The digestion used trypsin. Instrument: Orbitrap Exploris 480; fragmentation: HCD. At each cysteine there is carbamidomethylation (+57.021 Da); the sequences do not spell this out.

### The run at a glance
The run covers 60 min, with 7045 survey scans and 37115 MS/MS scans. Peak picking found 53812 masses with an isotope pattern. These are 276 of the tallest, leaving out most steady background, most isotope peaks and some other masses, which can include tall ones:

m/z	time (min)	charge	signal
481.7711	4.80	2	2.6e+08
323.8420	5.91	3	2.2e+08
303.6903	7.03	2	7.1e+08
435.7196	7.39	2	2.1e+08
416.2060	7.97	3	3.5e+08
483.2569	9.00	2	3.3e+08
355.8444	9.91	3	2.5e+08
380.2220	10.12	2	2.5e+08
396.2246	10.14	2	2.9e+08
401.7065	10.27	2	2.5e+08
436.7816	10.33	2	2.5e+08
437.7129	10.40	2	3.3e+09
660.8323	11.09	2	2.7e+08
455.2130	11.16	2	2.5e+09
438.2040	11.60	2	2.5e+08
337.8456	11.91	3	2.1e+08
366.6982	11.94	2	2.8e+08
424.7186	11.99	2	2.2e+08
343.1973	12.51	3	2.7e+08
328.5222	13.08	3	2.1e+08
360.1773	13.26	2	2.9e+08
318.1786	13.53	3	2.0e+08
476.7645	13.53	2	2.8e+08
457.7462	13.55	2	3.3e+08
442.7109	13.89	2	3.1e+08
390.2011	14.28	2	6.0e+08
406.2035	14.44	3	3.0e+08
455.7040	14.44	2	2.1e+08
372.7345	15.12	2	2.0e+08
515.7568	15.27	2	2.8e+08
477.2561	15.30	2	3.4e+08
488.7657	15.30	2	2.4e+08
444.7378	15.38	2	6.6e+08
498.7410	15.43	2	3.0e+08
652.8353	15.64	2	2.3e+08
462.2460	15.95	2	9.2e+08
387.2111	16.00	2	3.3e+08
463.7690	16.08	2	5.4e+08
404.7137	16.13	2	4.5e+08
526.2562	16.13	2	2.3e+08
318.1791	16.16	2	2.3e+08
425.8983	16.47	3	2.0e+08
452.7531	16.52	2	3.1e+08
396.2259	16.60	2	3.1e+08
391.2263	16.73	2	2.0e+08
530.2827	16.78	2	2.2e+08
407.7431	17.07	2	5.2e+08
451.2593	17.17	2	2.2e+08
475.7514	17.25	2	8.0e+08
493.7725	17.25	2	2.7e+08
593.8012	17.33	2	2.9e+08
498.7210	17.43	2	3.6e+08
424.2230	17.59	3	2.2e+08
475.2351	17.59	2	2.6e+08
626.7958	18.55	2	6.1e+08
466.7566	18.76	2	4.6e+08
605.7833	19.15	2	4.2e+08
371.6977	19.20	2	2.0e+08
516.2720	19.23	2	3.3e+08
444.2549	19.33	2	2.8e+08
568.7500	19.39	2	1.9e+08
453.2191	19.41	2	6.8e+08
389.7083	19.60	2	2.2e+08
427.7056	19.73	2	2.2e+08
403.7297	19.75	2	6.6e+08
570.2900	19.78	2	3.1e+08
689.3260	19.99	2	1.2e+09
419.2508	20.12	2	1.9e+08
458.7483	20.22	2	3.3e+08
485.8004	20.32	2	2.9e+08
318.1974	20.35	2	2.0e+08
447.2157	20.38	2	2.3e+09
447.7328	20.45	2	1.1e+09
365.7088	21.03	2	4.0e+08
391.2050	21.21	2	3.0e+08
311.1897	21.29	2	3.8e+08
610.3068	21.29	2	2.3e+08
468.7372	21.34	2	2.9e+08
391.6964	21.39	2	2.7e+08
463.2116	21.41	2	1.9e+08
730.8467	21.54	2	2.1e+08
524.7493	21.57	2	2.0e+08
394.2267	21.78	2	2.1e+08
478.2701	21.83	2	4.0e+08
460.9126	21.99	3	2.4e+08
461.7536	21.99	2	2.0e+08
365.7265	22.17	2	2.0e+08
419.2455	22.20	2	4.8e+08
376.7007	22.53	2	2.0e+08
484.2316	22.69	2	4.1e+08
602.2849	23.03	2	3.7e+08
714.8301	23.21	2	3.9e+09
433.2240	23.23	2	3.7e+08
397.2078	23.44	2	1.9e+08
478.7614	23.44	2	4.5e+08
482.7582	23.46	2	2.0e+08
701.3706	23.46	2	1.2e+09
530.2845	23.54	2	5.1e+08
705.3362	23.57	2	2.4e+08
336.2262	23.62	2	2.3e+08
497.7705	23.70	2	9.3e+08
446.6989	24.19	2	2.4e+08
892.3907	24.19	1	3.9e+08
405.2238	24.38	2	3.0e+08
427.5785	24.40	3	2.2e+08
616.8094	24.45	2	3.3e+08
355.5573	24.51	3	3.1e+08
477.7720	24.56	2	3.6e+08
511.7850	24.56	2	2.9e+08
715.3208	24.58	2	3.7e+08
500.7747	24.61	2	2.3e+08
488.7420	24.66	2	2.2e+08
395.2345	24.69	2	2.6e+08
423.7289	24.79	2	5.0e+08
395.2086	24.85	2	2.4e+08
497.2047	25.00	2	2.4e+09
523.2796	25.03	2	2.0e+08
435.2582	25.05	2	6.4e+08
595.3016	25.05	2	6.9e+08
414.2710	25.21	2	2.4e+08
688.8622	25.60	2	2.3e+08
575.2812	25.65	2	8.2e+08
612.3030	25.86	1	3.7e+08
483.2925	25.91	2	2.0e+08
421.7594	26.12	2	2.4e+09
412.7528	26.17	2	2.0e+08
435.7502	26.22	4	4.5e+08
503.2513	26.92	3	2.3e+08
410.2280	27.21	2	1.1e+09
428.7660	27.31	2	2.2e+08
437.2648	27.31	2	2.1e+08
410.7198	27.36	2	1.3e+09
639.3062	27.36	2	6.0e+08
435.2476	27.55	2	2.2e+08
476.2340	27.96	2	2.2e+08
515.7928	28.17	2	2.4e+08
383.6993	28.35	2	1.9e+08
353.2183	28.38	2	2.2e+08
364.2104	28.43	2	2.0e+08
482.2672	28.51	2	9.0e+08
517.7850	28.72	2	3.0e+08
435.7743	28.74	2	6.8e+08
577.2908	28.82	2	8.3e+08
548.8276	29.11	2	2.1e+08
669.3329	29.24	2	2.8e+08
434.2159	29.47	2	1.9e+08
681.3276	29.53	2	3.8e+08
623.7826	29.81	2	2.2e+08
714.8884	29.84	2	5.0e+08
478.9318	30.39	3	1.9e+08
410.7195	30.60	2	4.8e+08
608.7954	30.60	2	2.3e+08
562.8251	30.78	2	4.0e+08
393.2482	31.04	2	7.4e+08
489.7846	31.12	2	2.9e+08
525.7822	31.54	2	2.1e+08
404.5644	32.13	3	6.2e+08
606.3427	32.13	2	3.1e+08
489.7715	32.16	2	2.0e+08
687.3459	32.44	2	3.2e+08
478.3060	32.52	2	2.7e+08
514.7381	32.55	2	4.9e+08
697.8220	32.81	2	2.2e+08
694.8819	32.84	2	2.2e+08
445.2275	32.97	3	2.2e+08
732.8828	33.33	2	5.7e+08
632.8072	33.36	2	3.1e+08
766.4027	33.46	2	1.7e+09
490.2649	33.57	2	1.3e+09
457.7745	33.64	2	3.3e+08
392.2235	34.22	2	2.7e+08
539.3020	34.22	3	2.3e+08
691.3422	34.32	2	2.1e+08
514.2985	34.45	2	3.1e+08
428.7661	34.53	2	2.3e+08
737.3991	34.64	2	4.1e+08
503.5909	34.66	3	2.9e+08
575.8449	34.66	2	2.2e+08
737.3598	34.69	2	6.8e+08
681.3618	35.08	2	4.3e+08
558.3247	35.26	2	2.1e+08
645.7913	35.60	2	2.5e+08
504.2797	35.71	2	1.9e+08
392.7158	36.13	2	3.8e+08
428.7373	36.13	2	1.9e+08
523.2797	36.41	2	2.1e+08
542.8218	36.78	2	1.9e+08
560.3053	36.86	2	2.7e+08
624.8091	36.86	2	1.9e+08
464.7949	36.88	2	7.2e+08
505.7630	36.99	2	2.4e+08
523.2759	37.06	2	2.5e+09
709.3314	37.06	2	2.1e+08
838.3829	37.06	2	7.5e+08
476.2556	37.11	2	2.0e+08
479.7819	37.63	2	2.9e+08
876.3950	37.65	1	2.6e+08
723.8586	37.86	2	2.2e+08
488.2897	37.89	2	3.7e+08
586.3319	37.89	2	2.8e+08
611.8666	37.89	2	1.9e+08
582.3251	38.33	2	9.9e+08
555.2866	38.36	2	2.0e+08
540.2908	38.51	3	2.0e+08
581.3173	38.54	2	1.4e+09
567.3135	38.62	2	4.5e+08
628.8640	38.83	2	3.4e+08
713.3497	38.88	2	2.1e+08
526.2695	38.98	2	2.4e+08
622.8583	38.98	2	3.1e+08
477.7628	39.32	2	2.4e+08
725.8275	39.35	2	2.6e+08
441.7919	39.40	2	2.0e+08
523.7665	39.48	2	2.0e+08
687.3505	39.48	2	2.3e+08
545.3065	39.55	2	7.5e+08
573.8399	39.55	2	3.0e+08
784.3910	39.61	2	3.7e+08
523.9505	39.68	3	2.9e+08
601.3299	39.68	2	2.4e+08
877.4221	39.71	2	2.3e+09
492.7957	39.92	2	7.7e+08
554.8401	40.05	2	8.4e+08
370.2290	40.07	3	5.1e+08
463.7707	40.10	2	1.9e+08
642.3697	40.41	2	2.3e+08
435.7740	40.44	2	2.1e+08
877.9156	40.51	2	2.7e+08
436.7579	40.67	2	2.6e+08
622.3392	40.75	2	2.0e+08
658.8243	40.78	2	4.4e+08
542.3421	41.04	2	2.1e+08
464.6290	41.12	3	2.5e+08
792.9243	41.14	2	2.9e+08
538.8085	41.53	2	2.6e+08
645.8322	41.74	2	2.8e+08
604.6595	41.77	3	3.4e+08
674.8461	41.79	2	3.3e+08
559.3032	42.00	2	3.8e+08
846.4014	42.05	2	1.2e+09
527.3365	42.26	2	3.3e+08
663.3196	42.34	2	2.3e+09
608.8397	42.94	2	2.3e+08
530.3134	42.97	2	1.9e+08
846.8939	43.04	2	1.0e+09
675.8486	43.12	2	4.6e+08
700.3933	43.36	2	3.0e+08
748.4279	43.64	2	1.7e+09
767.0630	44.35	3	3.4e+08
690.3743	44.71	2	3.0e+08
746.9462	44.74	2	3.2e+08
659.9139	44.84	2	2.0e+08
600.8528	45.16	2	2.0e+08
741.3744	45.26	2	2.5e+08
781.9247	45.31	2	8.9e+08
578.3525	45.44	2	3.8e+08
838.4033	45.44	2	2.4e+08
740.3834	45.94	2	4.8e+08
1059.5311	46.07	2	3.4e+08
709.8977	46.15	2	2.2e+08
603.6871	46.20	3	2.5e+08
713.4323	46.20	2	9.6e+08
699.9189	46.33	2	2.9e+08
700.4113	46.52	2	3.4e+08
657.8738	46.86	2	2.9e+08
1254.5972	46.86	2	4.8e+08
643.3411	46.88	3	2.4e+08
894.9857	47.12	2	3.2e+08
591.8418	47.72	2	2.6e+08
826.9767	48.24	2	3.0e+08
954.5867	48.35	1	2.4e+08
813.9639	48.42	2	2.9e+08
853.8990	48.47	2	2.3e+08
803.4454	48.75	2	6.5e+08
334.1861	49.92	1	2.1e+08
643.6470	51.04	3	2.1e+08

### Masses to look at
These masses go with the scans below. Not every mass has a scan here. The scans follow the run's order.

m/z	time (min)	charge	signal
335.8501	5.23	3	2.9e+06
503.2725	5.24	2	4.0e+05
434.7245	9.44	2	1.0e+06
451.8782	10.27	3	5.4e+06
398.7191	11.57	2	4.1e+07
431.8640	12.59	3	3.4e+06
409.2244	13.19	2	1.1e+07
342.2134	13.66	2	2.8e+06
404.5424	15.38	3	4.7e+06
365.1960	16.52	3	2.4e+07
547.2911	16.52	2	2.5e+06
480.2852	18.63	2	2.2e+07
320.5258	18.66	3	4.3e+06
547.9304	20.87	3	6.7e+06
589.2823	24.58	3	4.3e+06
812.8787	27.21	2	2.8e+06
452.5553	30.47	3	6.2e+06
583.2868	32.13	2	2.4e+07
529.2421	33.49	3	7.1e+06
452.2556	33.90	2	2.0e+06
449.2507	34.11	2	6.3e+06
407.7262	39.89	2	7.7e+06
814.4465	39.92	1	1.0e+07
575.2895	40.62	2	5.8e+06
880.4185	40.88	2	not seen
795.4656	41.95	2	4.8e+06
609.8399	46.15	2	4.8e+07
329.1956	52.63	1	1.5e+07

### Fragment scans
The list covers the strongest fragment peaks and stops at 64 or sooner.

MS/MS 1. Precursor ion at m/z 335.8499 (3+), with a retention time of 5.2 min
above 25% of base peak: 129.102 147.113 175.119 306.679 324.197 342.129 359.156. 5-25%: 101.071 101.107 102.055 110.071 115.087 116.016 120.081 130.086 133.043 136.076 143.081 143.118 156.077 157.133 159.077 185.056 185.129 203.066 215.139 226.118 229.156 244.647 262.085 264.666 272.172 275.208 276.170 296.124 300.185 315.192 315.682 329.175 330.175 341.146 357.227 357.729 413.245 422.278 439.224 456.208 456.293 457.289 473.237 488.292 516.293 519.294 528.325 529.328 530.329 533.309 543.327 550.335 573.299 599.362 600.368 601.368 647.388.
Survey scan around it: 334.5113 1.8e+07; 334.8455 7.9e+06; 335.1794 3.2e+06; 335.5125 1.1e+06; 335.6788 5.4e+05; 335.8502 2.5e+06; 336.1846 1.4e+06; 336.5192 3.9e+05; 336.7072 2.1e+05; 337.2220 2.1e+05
Annotated peaks: y1 (147.11); y2 (275.21); y3 (422.28); y4 (550.34); y5 (647.39); y5(2+) (324.20); y7(2+) (439.22); b3 (359.16); b4 (456.21); y1-18 (129.10); y1-17 (130.09); y4-17 (533.31); y5-17(2+) (315.68); b2-18 (226.12); b3-18 (341.15); b3-17 (342.13); a1 (101.11); precursor-17(3+) (330.18); Q immonium (101.07); F immonium (120.08)
Proposed sequence: KDDPQFKK
Probability: 0.99
Could also be: none

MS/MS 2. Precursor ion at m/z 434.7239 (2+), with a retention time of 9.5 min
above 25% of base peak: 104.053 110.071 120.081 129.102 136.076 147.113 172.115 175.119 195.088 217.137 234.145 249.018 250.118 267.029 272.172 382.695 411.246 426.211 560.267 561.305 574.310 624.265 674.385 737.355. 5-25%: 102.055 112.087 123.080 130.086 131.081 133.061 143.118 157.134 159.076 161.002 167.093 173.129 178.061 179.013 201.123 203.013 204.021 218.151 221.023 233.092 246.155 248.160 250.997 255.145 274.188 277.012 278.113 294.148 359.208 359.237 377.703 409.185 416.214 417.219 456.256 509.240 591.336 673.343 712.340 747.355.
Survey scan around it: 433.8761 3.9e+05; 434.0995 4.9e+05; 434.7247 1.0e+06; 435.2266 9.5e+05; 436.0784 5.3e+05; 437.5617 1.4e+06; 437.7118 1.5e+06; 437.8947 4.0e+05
Annotated peaks: -
Proposed sequence: none found

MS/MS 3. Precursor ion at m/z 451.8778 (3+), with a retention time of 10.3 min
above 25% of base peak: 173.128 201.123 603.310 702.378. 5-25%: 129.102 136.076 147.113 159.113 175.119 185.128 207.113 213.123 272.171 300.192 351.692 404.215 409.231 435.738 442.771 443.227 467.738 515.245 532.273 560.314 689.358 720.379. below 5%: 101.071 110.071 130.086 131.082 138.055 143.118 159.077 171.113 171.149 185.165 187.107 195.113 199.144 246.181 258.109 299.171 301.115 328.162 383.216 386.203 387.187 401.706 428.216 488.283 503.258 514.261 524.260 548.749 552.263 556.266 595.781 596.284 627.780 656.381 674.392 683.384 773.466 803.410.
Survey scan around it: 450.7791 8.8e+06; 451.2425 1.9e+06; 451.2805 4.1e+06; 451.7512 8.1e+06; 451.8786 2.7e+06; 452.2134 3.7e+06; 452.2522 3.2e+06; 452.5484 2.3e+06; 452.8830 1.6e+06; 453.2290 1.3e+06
Annotated peaks: y1 (175.12); y2 (272.17); y3 (409.23); y4 (524.26); y6 (720.38); y9(2+) (548.75); y11(2+) (627.78); b2 (187.11); y7-64 (803.41); y11-64(2+) (595.78); a2 (159.11); ADN internal (301.12); H immonium (110.07); y11-64(2+)+i (596.28)
Proposed sequence: VSADNM(ox)PVDHPR
Probability: 0.99
Could also be: none

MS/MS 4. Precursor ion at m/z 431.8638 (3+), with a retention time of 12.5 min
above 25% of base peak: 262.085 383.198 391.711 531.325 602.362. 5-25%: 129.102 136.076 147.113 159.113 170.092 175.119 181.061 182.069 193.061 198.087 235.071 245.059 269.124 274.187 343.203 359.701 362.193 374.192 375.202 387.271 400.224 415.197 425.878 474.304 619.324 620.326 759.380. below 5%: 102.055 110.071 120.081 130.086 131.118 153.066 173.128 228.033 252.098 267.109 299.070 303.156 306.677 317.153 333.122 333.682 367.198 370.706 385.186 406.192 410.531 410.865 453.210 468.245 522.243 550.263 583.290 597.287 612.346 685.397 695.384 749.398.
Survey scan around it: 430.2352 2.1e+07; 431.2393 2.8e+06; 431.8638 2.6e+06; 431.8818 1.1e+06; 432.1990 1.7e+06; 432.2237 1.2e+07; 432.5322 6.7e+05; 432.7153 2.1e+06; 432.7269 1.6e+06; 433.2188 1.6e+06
Annotated peaks: y1 (147.11); y3 (367.20); y4 (468.25); y5 (597.29); b4 (453.21); b5 (550.26); y1-18 (129.10); y1-17 (130.09); a2 (159.11); precursor-64(3+) (410.53); E immonium (102.06); H immonium (110.07); Y immonium (136.08); precursor-64(3+)+i (410.87)
Proposed sequence: SVHEPM(ox)ETGYK
Probability: 0.90
Could also be: none

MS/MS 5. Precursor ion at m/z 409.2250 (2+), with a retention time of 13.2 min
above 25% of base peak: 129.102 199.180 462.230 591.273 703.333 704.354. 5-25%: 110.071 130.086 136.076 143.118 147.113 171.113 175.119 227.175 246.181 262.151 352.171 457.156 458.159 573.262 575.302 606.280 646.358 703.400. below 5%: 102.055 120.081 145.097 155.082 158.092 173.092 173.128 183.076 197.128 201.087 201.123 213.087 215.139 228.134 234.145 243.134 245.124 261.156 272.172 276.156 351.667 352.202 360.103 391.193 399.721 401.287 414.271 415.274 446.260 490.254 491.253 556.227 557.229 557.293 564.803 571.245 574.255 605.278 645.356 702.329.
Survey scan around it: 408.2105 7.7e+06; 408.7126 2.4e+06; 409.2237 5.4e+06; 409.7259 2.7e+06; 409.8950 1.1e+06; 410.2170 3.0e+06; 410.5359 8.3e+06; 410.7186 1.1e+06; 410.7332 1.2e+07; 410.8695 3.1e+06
Annotated peaks: y1 (175.12); y2 (262.15); y3 (391.19); y4 (462.23); y5 (591.27); y6 (704.35); b2 (227.18); y1-17 (158.09); y2-17 (245.12); y5-18 (573.26); a2 (199.18); EA-28 internal (173.09); EA-18 internal (183.08); EA internal (201.09); LE-28 internal (215.14); LE internal (243.13); E immonium (102.06)
Proposed sequence: LLEAESR
Probability: 0.99
Could also be: none

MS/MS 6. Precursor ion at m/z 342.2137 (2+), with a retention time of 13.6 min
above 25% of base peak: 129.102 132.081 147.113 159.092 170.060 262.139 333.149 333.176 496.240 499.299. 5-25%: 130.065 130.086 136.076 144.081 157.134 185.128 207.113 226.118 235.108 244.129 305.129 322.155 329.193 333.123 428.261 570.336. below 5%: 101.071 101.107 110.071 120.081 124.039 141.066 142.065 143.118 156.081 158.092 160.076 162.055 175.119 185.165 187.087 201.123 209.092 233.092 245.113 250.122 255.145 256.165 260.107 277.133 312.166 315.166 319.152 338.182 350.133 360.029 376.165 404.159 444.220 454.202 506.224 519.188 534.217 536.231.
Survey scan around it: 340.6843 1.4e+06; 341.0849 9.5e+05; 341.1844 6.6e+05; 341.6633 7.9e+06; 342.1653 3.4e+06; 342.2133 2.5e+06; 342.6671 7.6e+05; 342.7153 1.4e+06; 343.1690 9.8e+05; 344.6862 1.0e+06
Annotated peaks: y1 (175.12); y3 (329.19); y4 (428.26); y5 (499.30); y6 (570.34); b2 (185.13); b3 (256.17); y1-17 (158.09); y2-17 (255.15); y3-17 (312.17); a2 (157.13)
Proposed sequence: LAAVGPR
Probability: 0.95
Could also be: none

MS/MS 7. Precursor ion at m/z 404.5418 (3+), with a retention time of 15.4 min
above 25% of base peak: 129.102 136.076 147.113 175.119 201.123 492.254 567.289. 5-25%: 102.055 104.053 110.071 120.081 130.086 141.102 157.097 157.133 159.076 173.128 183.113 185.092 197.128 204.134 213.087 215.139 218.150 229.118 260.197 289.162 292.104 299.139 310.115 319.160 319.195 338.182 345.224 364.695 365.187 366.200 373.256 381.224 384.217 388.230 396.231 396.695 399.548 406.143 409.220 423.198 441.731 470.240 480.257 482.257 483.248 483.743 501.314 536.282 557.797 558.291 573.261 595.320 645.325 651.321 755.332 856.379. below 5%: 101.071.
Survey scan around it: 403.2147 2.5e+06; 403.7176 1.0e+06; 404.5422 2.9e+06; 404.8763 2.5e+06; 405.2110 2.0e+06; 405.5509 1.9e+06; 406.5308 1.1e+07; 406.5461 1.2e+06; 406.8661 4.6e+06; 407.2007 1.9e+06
Annotated peaks: y1 (175.12); y3 (345.22); y6(2+) (384.22); y7(2+) (441.73); y8(2+) (492.25); y9(3+) (366.20); b2 (229.12); y8-18(2+) (483.25); y8-17(2+) (483.74); a2 (201.12); E immonium (102.06); H immonium (110.07)
Proposed sequence: DLTDREHGLR
Probability: 0.99
Could also be: none

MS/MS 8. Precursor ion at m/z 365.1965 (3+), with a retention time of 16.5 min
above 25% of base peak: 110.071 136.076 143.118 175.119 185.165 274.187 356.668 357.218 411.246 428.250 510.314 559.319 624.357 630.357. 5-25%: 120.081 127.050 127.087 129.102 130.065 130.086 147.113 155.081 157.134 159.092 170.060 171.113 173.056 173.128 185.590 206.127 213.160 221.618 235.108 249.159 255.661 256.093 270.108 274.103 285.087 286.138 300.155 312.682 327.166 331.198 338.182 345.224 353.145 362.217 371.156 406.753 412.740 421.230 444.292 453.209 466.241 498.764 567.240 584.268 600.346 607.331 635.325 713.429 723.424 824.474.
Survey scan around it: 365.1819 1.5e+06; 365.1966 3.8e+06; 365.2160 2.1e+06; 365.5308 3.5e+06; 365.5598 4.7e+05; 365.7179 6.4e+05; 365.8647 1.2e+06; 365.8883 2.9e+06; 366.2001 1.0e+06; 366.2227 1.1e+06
Annotated peaks: y1 (175.12); y2 (274.19); y3 (411.25); y3(2+) (206.13); y4 (510.31); y4(2+) (255.66); y5 (624.36); y5(2+) (312.68); y6 (723.42); y6(2+) (362.22); y7 (824.47); y7(2+) (412.74); y9(2+) (498.76); b2 (155.08); b3 (270.11); b4 (371.16); b6 (584.27); y5-17 (607.33); b4-18 (353.15); b6-17 (567.24); a2 (127.09); GD internal (173.06); GDT-18 internal (256.09); GDT internal (274.10); H immonium (110.07)
Proposed sequence: PGDTVNVHVR
Probability: 0.99
Could also be: none

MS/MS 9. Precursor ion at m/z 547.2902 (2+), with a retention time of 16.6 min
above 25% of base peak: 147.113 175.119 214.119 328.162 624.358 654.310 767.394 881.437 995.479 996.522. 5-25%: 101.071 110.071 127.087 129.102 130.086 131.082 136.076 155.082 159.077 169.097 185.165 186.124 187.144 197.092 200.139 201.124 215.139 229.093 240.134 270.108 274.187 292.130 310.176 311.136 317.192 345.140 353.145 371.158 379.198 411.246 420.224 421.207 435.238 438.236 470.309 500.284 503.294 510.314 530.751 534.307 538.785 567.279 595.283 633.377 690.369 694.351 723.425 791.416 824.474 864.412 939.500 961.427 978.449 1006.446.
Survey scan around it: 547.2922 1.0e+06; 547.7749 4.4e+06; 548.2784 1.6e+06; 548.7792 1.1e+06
Same neutral mass as scan 8, at another charge and at about the same time. Recurring here: that scan's b4, y1, y2, y3, y4, y5, y6 and y7.
Annotated peaks: y1 (175.12); y2 (274.19); y3 (411.25); y4 (510.31); y5 (624.36); y6 (723.43); y7 (824.47); y8 (939.50); y9 (996.52); b2 (155.08); b3 (270.11); b4 (371.16); b4-18 (353.15); a2 (127.09); H immonium (110.07)
Proposed sequence: PGDTVNVHVR
Probability: 0.99
Could also be: none

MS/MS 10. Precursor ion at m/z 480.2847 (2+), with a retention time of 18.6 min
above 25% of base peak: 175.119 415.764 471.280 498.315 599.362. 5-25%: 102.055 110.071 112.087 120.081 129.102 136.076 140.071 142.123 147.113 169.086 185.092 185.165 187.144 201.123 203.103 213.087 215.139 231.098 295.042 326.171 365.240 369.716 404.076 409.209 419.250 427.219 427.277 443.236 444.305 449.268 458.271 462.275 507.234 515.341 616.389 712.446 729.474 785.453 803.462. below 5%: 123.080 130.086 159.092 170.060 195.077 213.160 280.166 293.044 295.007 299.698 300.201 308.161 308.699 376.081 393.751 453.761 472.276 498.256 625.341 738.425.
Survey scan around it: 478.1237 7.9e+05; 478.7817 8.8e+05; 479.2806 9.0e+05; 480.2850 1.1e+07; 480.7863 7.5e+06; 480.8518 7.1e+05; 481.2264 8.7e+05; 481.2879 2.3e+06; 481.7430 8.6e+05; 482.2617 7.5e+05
Annotated peaks: y1 (175.12); y3 (444.31); y4 (515.34); y5 (616.39); y5(2+) (308.70); y6 (729.47); y6(2+) (365.24); y7(2+) (415.76); b2 (231.10); b7 (785.45); y3-17 (427.28); y4-17 (498.32); y5-17 (599.36); y6-17 (712.45); b2-18 (213.09); b3-18 (326.17); b4-18 (427.22); b5-18 (498.26); a1 (102.06); a2 (203.10); precursor-18(2+) (471.28); TL-28 internal (187.14); TL internal (215.14); R-17 immonium (112.09)
Proposed sequence: ETLTALRR
Probability: 0.99
Could also be: none

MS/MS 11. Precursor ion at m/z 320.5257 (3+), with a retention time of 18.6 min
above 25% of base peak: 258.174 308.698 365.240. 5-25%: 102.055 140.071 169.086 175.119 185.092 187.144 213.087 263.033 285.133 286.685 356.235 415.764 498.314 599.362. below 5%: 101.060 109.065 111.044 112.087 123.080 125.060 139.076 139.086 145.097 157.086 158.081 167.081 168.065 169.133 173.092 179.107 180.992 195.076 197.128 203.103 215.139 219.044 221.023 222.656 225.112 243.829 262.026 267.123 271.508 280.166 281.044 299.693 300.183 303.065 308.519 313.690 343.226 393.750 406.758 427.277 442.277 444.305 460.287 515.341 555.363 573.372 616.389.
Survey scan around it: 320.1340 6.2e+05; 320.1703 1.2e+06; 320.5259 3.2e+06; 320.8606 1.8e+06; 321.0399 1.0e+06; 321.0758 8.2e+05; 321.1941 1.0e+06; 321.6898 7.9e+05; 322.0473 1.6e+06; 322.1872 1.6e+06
Same neutral mass as scan 10, in a different charge state and at about the same time. The peaks in common include scan 10's y1, y3, y4, y5, y5(2+), y6(2+) and y7(2+).
Annotated peaks: y1 (175.12); y3 (444.31); y3(2+) (222.66); y4 (515.34); y4(2+) (258.17); y5 (616.39); y5(2+) (308.70); y6(2+) (365.24); y6(3+) (243.83); y7(2+) (415.76); y3-17 (427.28); y4-17 (498.31); y5-17 (599.36); y5-18(2+) (299.69); y5-17(2+) (300.18); y6-18(2+) (356.24); y7-18(2+) (406.76); b2-18 (213.09); a1 (102.06); a2 (203.10); TA-28 internal (145.10); TA internal (173.09); TL-28 internal (187.14); TL-18 internal (197.13); TL internal (215.14); TALR internal (442.28); R-17 immonium (112.09)
Proposed sequence: ETLTALRR
Probability: 0.99
Could also be: none

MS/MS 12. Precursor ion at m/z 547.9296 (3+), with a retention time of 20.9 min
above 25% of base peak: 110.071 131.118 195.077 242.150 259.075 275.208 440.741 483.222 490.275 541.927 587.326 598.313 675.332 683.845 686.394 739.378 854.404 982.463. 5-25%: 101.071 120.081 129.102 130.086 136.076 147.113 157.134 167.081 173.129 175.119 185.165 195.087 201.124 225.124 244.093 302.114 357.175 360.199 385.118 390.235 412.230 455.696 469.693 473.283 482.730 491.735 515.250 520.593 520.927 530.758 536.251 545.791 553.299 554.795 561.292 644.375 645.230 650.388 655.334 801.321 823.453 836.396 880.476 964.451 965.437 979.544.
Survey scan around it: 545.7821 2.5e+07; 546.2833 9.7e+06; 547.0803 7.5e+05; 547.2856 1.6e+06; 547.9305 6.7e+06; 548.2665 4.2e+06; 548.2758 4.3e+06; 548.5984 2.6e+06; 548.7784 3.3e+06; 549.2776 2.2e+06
Annotated peaks: y1 (175.12); y4 (360.20); y5 (473.28); y6 (587.33); y7 (686.39); y8 (823.45); y8(2+) (412.23); y9 (880.48); y9(2+) (440.74); y10 (979.54); y10(2+) (490.28); y11(2+) (554.80); y12(2+) (598.31); y13(2+) (655.33); y14(2+) (683.85); y11-18(2+) (545.79); y14-17(2+) (675.33); b2-17 (259.08); b6-18 (645.23); b8-18 (801.32); b9-18(2+) (469.69); a1 (101.07); precursor-18(3+) (541.93); GH internal (195.09); H immonium (110.07)
Proposed sequence: QM(ox)GNSEVGHVNLGAGR
Probability: 0.99
Could also be: none
Further peaks fit a co-eluting peptide: IQDWYDKK [z=2] - y1 (147.11); b2 (242.15); y2 (275.21); b3 (357.18); y3 (390.24); y4 (553.30); y5 (739.38); y6 (854.40); y7 (982.46)

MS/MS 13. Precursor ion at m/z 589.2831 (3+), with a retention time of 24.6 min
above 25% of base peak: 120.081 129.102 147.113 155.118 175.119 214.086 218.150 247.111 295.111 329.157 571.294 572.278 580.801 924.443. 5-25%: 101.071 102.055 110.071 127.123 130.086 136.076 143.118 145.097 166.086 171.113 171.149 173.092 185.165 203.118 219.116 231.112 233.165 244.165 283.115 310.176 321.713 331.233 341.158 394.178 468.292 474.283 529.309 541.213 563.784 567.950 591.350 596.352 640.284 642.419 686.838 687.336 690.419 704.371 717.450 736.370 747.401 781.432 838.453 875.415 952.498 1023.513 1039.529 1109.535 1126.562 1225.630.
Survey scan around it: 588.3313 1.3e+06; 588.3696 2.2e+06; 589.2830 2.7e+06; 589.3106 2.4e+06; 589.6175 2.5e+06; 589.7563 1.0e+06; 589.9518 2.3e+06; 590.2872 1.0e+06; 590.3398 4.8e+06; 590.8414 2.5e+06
Annotated peaks: y1 (147.11); y2 (218.15); y3 (331.23); y4 (468.29); y5 (596.35); y7 (781.43); y8 (838.45); y9 (952.50); y10 (1039.53); y11 (1126.56); y11(2+) (563.78); y12 (1225.63); y13(2+) (686.84); y14(2+) (736.37); b2 (295.11); b3 (394.18); b4 (541.21); b5 (640.28); y1-18 (129.10); y1-17 (130.09); y11-17 (1109.54); y14-64(2+) (704.37); b2-64 (231.11); precursor-64(3+) (567.95); Q immonium (101.07); H immonium (110.07); F immonium (120.08); y13(2+)+i (687.34)
Proposed sequence: FM(ox)VM(ox)VSSNGGQQHIAK
Probability: 0.99
Could also be: none

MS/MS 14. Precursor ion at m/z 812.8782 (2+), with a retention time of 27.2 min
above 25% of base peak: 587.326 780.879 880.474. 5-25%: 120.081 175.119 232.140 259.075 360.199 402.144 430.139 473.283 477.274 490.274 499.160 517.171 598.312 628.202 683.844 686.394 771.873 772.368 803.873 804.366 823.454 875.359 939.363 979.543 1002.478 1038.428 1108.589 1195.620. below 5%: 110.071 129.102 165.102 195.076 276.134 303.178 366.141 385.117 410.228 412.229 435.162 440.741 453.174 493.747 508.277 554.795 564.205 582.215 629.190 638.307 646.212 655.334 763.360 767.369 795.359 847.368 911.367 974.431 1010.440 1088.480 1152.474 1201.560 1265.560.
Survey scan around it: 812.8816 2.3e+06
Relative to scan 12, the neutral mass is about 17.03 Da lighter. Shared peaks include scan 12's y9, y9(2+), y10, y10(2+), y11(2+), y12(2+), y13(2+) and y14(2+).
Annotated peaks: y1 (175.12); y2 (232.14); y3 (303.18); y4 (360.20); y5 (473.28); y6 (587.33); y7 (686.39); y8 (823.45); y8(2+) (412.23); y9 (880.47); y9(2+) (440.74); y10 (979.54); y10(2+) (490.27); y11 (1108.59); y11(2+) (554.80); y12 (1195.62); y12(2+) (598.31); y13(2+) (655.33); y14(2+) (683.84); b2 (259.08); b4 (430.14); b5 (517.17); b6 (646.21); b9 (939.36); b10 (1038.43); b11 (1152.47); b12 (1265.56); b2-64 (195.08); b4-64 (366.14); b5-64 (453.17); b5-18 (499.16); b6-64 (582.22); b6-18 (628.20); b6-17 (629.19); b9-64 (875.36); b10-64 (974.43); b11-64 (1088.48); b12-64 (1201.56); a4 (402.14); a9 (911.37); a10 (1010.44); precursor-64(2+) (780.88); precursor-18(2+) (803.87); precursor-17(2+) (804.37); H immonium (110.07)
Proposed sequence: (pyro)-QM(ox)GNSEVGHVNLGAGR
Probability: 0.99
Could also be: none

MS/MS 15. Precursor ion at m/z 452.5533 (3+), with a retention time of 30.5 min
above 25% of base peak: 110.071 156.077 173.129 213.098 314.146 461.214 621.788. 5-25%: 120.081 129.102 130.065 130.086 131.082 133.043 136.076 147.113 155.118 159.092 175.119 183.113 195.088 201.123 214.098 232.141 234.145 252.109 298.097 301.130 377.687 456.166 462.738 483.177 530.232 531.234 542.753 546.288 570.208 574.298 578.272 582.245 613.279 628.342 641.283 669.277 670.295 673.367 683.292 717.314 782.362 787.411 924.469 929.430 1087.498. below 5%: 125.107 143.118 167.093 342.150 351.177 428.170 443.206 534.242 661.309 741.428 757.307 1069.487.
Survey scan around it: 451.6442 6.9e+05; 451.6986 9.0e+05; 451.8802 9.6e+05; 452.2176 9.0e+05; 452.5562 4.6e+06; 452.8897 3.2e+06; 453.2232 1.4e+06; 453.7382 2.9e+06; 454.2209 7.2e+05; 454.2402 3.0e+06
Annotated peaks: y1 (156.08); y2 (213.10); y3 (314.15); y4 (461.21); y5 (574.30); y6 (673.37); y7 (787.41); y8 (924.47); y8(2+) (462.74); y9(2+) (542.75); y10(2+) (578.27); y11(2+) (621.79); b2 (201.12); b6 (683.29); b6(2+) (342.15); b7 (782.36); y2-18 (195.09); y4-18 (443.21); y9-17(2+) (534.24); y11-17(2+) (613.28); b2-18 (183.11); a2 (173.13); HN internal (252.11); CH internal (298.10); HNV internal (351.18); SACH internal (456.17); ACHN internal (483.18); H immonium (110.07); F immonium (120.08); C(cam) immonium (133.04)
Proposed sequence: LSACHNVLFTGH
Probability: 0.99
Could also be: none

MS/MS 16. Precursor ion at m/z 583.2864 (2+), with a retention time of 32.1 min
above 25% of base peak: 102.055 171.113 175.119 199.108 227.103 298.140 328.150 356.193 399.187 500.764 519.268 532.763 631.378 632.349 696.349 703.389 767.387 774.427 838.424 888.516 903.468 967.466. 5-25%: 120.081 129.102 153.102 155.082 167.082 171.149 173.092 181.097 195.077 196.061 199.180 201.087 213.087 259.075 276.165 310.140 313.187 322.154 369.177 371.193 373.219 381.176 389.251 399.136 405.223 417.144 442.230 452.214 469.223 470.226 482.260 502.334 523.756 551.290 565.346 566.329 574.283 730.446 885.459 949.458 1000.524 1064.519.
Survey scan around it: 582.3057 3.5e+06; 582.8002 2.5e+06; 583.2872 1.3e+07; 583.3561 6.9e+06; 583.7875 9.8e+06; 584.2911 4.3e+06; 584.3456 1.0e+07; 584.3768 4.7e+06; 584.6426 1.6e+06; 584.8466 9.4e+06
Annotated peaks: y1 (175.12); y2 (322.15); y3 (469.22); y5 (696.35); y6 (767.39); y7 (838.42); y8 (967.47); y9 (1064.52); y9(2+) (532.76); b2 (199.11); b3 (328.15); b4 (399.19); b5 (470.23); y3-64 (405.22); y4-64 (519.27); y5-64 (632.35); y6-64 (703.39); y7-64 (774.43); y8-64 (903.47); y8-18 (949.46); y9-64 (1000.52); y9-64(2+) (500.76); y9-18(2+) (523.76); b2-18 (181.10); b3-18 (310.14); b4-18 (381.18); b5-18 (452.21); a2 (171.11); a4 (371.19); a5 (442.23); precursor-64(2+) (551.29); precursor-18(2+) (574.28); EA-28 internal (173.09); EA internal (201.09); PE internal (227.10); PEA internal (298.14); PEAA internal (369.18); PEAAL internal (482.26); E immonium (102.06); F immonium (120.08)
Proposed sequence: TPEAALNFM(ox)R
Probability: 0.99
Could also be: none

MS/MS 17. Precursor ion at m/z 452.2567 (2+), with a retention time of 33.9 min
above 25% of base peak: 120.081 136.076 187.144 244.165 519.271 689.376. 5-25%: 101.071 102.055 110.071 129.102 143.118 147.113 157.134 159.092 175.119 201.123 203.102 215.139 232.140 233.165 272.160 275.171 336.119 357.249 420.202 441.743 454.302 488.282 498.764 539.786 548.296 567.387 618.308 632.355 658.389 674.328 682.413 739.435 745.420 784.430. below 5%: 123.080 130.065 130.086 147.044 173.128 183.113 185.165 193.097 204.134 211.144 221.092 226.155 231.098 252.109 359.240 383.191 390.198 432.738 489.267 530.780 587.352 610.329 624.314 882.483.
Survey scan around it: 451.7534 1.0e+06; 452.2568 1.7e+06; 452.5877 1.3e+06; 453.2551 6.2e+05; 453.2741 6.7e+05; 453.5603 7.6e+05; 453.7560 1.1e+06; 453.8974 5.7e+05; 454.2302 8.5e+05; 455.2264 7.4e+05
Annotated peaks: y1 (175.12); y2 (232.14); y4 (420.20); y5 (519.27); y6 (632.36); y7 (689.38); b2 (215.14); b3 (272.16); a2 (187.14); a3 (244.17)
Proposed sequence: TLGIVGMGR
Probability: 0.99
Could also be: none

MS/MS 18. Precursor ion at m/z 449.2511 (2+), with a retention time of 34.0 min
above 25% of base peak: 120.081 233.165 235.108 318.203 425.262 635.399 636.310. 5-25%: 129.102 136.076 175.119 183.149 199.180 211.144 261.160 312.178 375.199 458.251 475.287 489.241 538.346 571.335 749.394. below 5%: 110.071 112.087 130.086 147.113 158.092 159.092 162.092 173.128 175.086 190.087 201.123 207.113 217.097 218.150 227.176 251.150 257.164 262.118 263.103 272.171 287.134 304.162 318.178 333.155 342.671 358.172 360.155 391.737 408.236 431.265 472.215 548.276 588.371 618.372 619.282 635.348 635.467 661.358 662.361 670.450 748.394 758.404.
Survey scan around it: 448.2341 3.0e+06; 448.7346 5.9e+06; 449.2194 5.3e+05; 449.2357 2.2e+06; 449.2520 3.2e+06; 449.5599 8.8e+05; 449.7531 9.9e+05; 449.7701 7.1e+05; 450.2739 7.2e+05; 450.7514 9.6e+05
Annotated peaks: y1 (175.12); y2 (312.18); y3 (425.26); y4 (538.35); y5 (635.40); y5(2+) (318.20); y6(2+) (391.74); b2 (263.10); b3 (360.16); y1-17 (158.09); y3-17 (408.24); y5-17 (618.37); a2 (235.11); PI-28 internal (183.15); IL-28 internal (199.18); PI internal (211.14); IL internal (227.18); LH internal (251.15); H immonium (110.07); R-17 immonium (112.09); F immonium (120.08)
Proposed sequence: DFPILHR
Probability: 0.95
Could also be: none

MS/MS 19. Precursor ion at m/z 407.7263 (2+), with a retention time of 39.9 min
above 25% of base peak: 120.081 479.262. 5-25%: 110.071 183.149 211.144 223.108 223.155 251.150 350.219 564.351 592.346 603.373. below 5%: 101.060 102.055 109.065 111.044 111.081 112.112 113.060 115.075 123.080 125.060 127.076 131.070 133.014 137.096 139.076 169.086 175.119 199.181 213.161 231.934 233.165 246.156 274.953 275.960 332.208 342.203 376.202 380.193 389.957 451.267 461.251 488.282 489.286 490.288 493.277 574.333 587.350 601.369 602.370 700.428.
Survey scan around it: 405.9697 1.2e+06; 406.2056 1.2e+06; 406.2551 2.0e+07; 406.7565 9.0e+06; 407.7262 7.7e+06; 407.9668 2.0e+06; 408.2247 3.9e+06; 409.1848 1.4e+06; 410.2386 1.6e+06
Annotated peaks: y2 (223.11); b2 (251.15); b3 (350.22); b4 (479.26); b5 (592.35); b3-18 (332.21); b4-18 (461.25); b5-18 (574.33); a2 (223.16); a4 (451.27); a5 (564.35); LV internal (213.16); LVE internal (342.20); E immonium (102.06); H immonium (110.07); F immonium (120.08)
Proposed sequence: HLVEIFG
Probability: 0.95
Could also be: none

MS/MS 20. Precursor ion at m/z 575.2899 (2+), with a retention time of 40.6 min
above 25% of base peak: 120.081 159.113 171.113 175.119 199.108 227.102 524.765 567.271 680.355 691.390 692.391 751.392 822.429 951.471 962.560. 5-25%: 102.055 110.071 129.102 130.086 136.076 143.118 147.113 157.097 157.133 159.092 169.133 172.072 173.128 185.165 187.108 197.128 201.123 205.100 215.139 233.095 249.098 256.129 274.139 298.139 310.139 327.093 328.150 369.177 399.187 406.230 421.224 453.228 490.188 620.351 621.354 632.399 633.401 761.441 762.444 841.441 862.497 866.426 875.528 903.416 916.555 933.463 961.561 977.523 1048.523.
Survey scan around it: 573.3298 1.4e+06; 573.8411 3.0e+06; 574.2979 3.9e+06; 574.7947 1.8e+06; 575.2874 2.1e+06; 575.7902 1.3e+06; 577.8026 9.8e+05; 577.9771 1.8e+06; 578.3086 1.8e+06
Against scan 16, the neutral mass is about 15.99 Da lighter. The peaks in common include scan 16's b2, b3, b4 and y1. Shifted by that mass: that scan's y3 to 453.23, y5 to 680.36, y6 to 751.39, y7 to 822.43, y8 to 951.47.
Annotated peaks: y1 (175.12); y3 (453.23); y4 (567.27); y5 (680.36); y6 (751.39); y7 (822.43); y8 (951.47); y9 (1048.52); y9(2+) (524.77); b2 (199.11); b3 (328.15); b4 (399.19); y8-18 (933.46); b3-18 (310.14); a2 (171.11); PE internal (227.10); PEA internal (298.14); PEAA internal (369.18); E immonium (102.06); F immonium (120.08)
Proposed sequence: TPEAALNFMR
Probability: 0.99
Could also be: none

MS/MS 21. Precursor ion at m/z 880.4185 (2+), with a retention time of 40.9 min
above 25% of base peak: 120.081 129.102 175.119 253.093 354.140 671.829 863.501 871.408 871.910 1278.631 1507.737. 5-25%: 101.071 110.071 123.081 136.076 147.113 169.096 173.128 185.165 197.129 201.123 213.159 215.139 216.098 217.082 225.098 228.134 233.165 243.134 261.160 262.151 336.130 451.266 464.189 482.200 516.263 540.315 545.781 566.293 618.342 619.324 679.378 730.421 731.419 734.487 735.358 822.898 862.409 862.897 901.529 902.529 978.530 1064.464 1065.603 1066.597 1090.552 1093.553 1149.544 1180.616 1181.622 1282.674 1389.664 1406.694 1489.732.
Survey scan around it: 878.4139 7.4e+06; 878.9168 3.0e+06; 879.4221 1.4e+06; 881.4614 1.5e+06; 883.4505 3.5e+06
Annotated peaks: y1 (175.12); y3 (451.27); y4 (566.29); y5 (679.38); y7 (863.50); y8 (978.53); y9 (1093.55); y11 (1278.63); y12 (1406.69); y13 (1507.74); y14(2+) (822.90); b2 (253.09); b3 (354.14); b4 (482.20); y12-17 (1389.66); y13-18 (1489.73); b3-18 (336.13); b4-18 (464.19); a2 (225.10); precursor-18(2+) (871.41); precursor-17(2+) (871.91); Q immonium (101.07); H immonium (110.07); Y immonium (136.08)
Proposed sequence: DHTQGQDDALLDIYR
Probability: 0.99
Could also be: none

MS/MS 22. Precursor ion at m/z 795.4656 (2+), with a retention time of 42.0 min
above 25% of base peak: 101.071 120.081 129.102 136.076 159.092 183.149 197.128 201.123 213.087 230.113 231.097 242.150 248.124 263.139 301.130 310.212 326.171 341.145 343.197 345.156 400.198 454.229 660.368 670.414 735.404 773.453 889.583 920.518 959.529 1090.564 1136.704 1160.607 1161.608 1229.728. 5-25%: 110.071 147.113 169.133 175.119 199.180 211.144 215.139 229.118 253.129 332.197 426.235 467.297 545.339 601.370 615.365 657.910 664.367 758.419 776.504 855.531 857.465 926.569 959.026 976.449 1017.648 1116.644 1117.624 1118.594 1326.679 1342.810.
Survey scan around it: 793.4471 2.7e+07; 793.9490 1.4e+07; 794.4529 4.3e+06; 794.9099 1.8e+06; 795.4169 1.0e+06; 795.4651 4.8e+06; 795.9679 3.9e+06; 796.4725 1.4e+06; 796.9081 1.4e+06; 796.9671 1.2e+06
Annotated peaks: y2 (248.12); y6 (670.41); y8 (855.53); y9 (926.57); y11 (1136.70); b2 (211.14); b3 (326.17); b4 (454.23); b6 (664.37); b7 (735.40); b9 (920.52); b11 (1116.64); b12 (1229.73); b12(2+) (615.37); b13 (1342.81); y2-18 (230.11); y2-17 (231.10); y3-18 (343.20); a2 (183.15); a4 (426.24); LAG internal (242.15); PVL internal (310.21); PDQ internal (341.15); PLAGK internal (467.30); Q immonium (101.07)
Proposed sequence: LPDQPLAGKPVLIQT
Probability: 0.99
Could also be: none

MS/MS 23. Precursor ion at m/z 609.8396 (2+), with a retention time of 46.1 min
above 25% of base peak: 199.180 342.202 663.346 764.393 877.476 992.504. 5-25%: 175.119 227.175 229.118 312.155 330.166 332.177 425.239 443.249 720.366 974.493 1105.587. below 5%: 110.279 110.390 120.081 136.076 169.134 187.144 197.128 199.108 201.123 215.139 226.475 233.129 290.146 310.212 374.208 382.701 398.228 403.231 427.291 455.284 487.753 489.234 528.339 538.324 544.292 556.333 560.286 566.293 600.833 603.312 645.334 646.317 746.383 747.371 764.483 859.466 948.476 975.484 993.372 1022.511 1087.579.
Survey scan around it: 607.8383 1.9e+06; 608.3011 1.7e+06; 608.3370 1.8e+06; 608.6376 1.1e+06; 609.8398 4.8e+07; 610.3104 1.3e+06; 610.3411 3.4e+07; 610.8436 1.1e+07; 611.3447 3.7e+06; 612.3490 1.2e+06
Annotated peaks: y1 (175.12); y2 (290.15); y3 (403.23); y4 (566.29); y5 (663.35); y5(2+) (332.18); y6 (764.39); y6(2+) (382.70); y7 (877.48); y8 (992.50); y9 (1105.59); b2 (227.18); b3 (342.20); b4 (455.28); b5 (556.33); y5-18 (645.33); y5-17 (646.32); y6-18 (746.38); y6-17 (747.37); y7-18 (859.47); y8-18 (974.49); y8-17 (975.48); y8-18(2+) (487.75); y9-18 (1087.58); y9-18(2+) (544.29); b5-18 (538.32); a2 (199.18); a4 (427.29); a5 (528.34); precursor-18(2+) (600.83); LT-28 internal (187.14); LT-18 internal (197.13); TP internal (199.11); LD-28 internal (201.12); LT internal (215.14); LD internal (229.12); DLT-18 internal (312.16); DLT internal (330.17); PYL internal (374.21); LDLT internal (443.25); PYLD internal (489.23); Y immonium (136.08)
Proposed sequence: ILDLTPYLDR
Probability: 0.99
Could also be: none

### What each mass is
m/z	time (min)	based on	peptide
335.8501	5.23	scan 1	KDDPQFKK
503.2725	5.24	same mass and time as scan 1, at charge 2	KDDPQFKK
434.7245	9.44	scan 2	unassigned
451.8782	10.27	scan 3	VSADNM(ox)PVDHPR
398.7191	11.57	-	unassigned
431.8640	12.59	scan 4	SVHEPM(ox)ETGYK
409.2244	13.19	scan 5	LLEAESR
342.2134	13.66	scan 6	LAAVGPR
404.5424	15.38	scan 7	DLTDREHGLR
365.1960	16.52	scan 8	PGDTVNVHVR
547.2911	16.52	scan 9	PGDTVNVHVR
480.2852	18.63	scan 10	ETLTALRR
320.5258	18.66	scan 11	ETLTALRR
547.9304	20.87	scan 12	QM(ox)GNSEVGHVNLGAGR
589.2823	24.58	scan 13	FM(ox)VM(ox)VSSNGGQQHIAK
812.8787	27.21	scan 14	(pyro)-QM(ox)GNSEVGHVNLGAGR
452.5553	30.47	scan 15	LSACHNVLFTGH
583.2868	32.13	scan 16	TPEAALNFM(ox)R
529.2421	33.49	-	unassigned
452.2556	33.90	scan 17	TLGIVGMGR
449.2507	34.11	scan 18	DFPILHR
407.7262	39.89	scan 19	HLVEIFG
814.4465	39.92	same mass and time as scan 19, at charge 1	HLVEIFG
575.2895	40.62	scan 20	TPEAALNFMR
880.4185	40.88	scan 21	DHTQGQDDALLDIYR
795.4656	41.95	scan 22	LPDQPLAGKPVLIQT
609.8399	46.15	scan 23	ILDLTPYLDR
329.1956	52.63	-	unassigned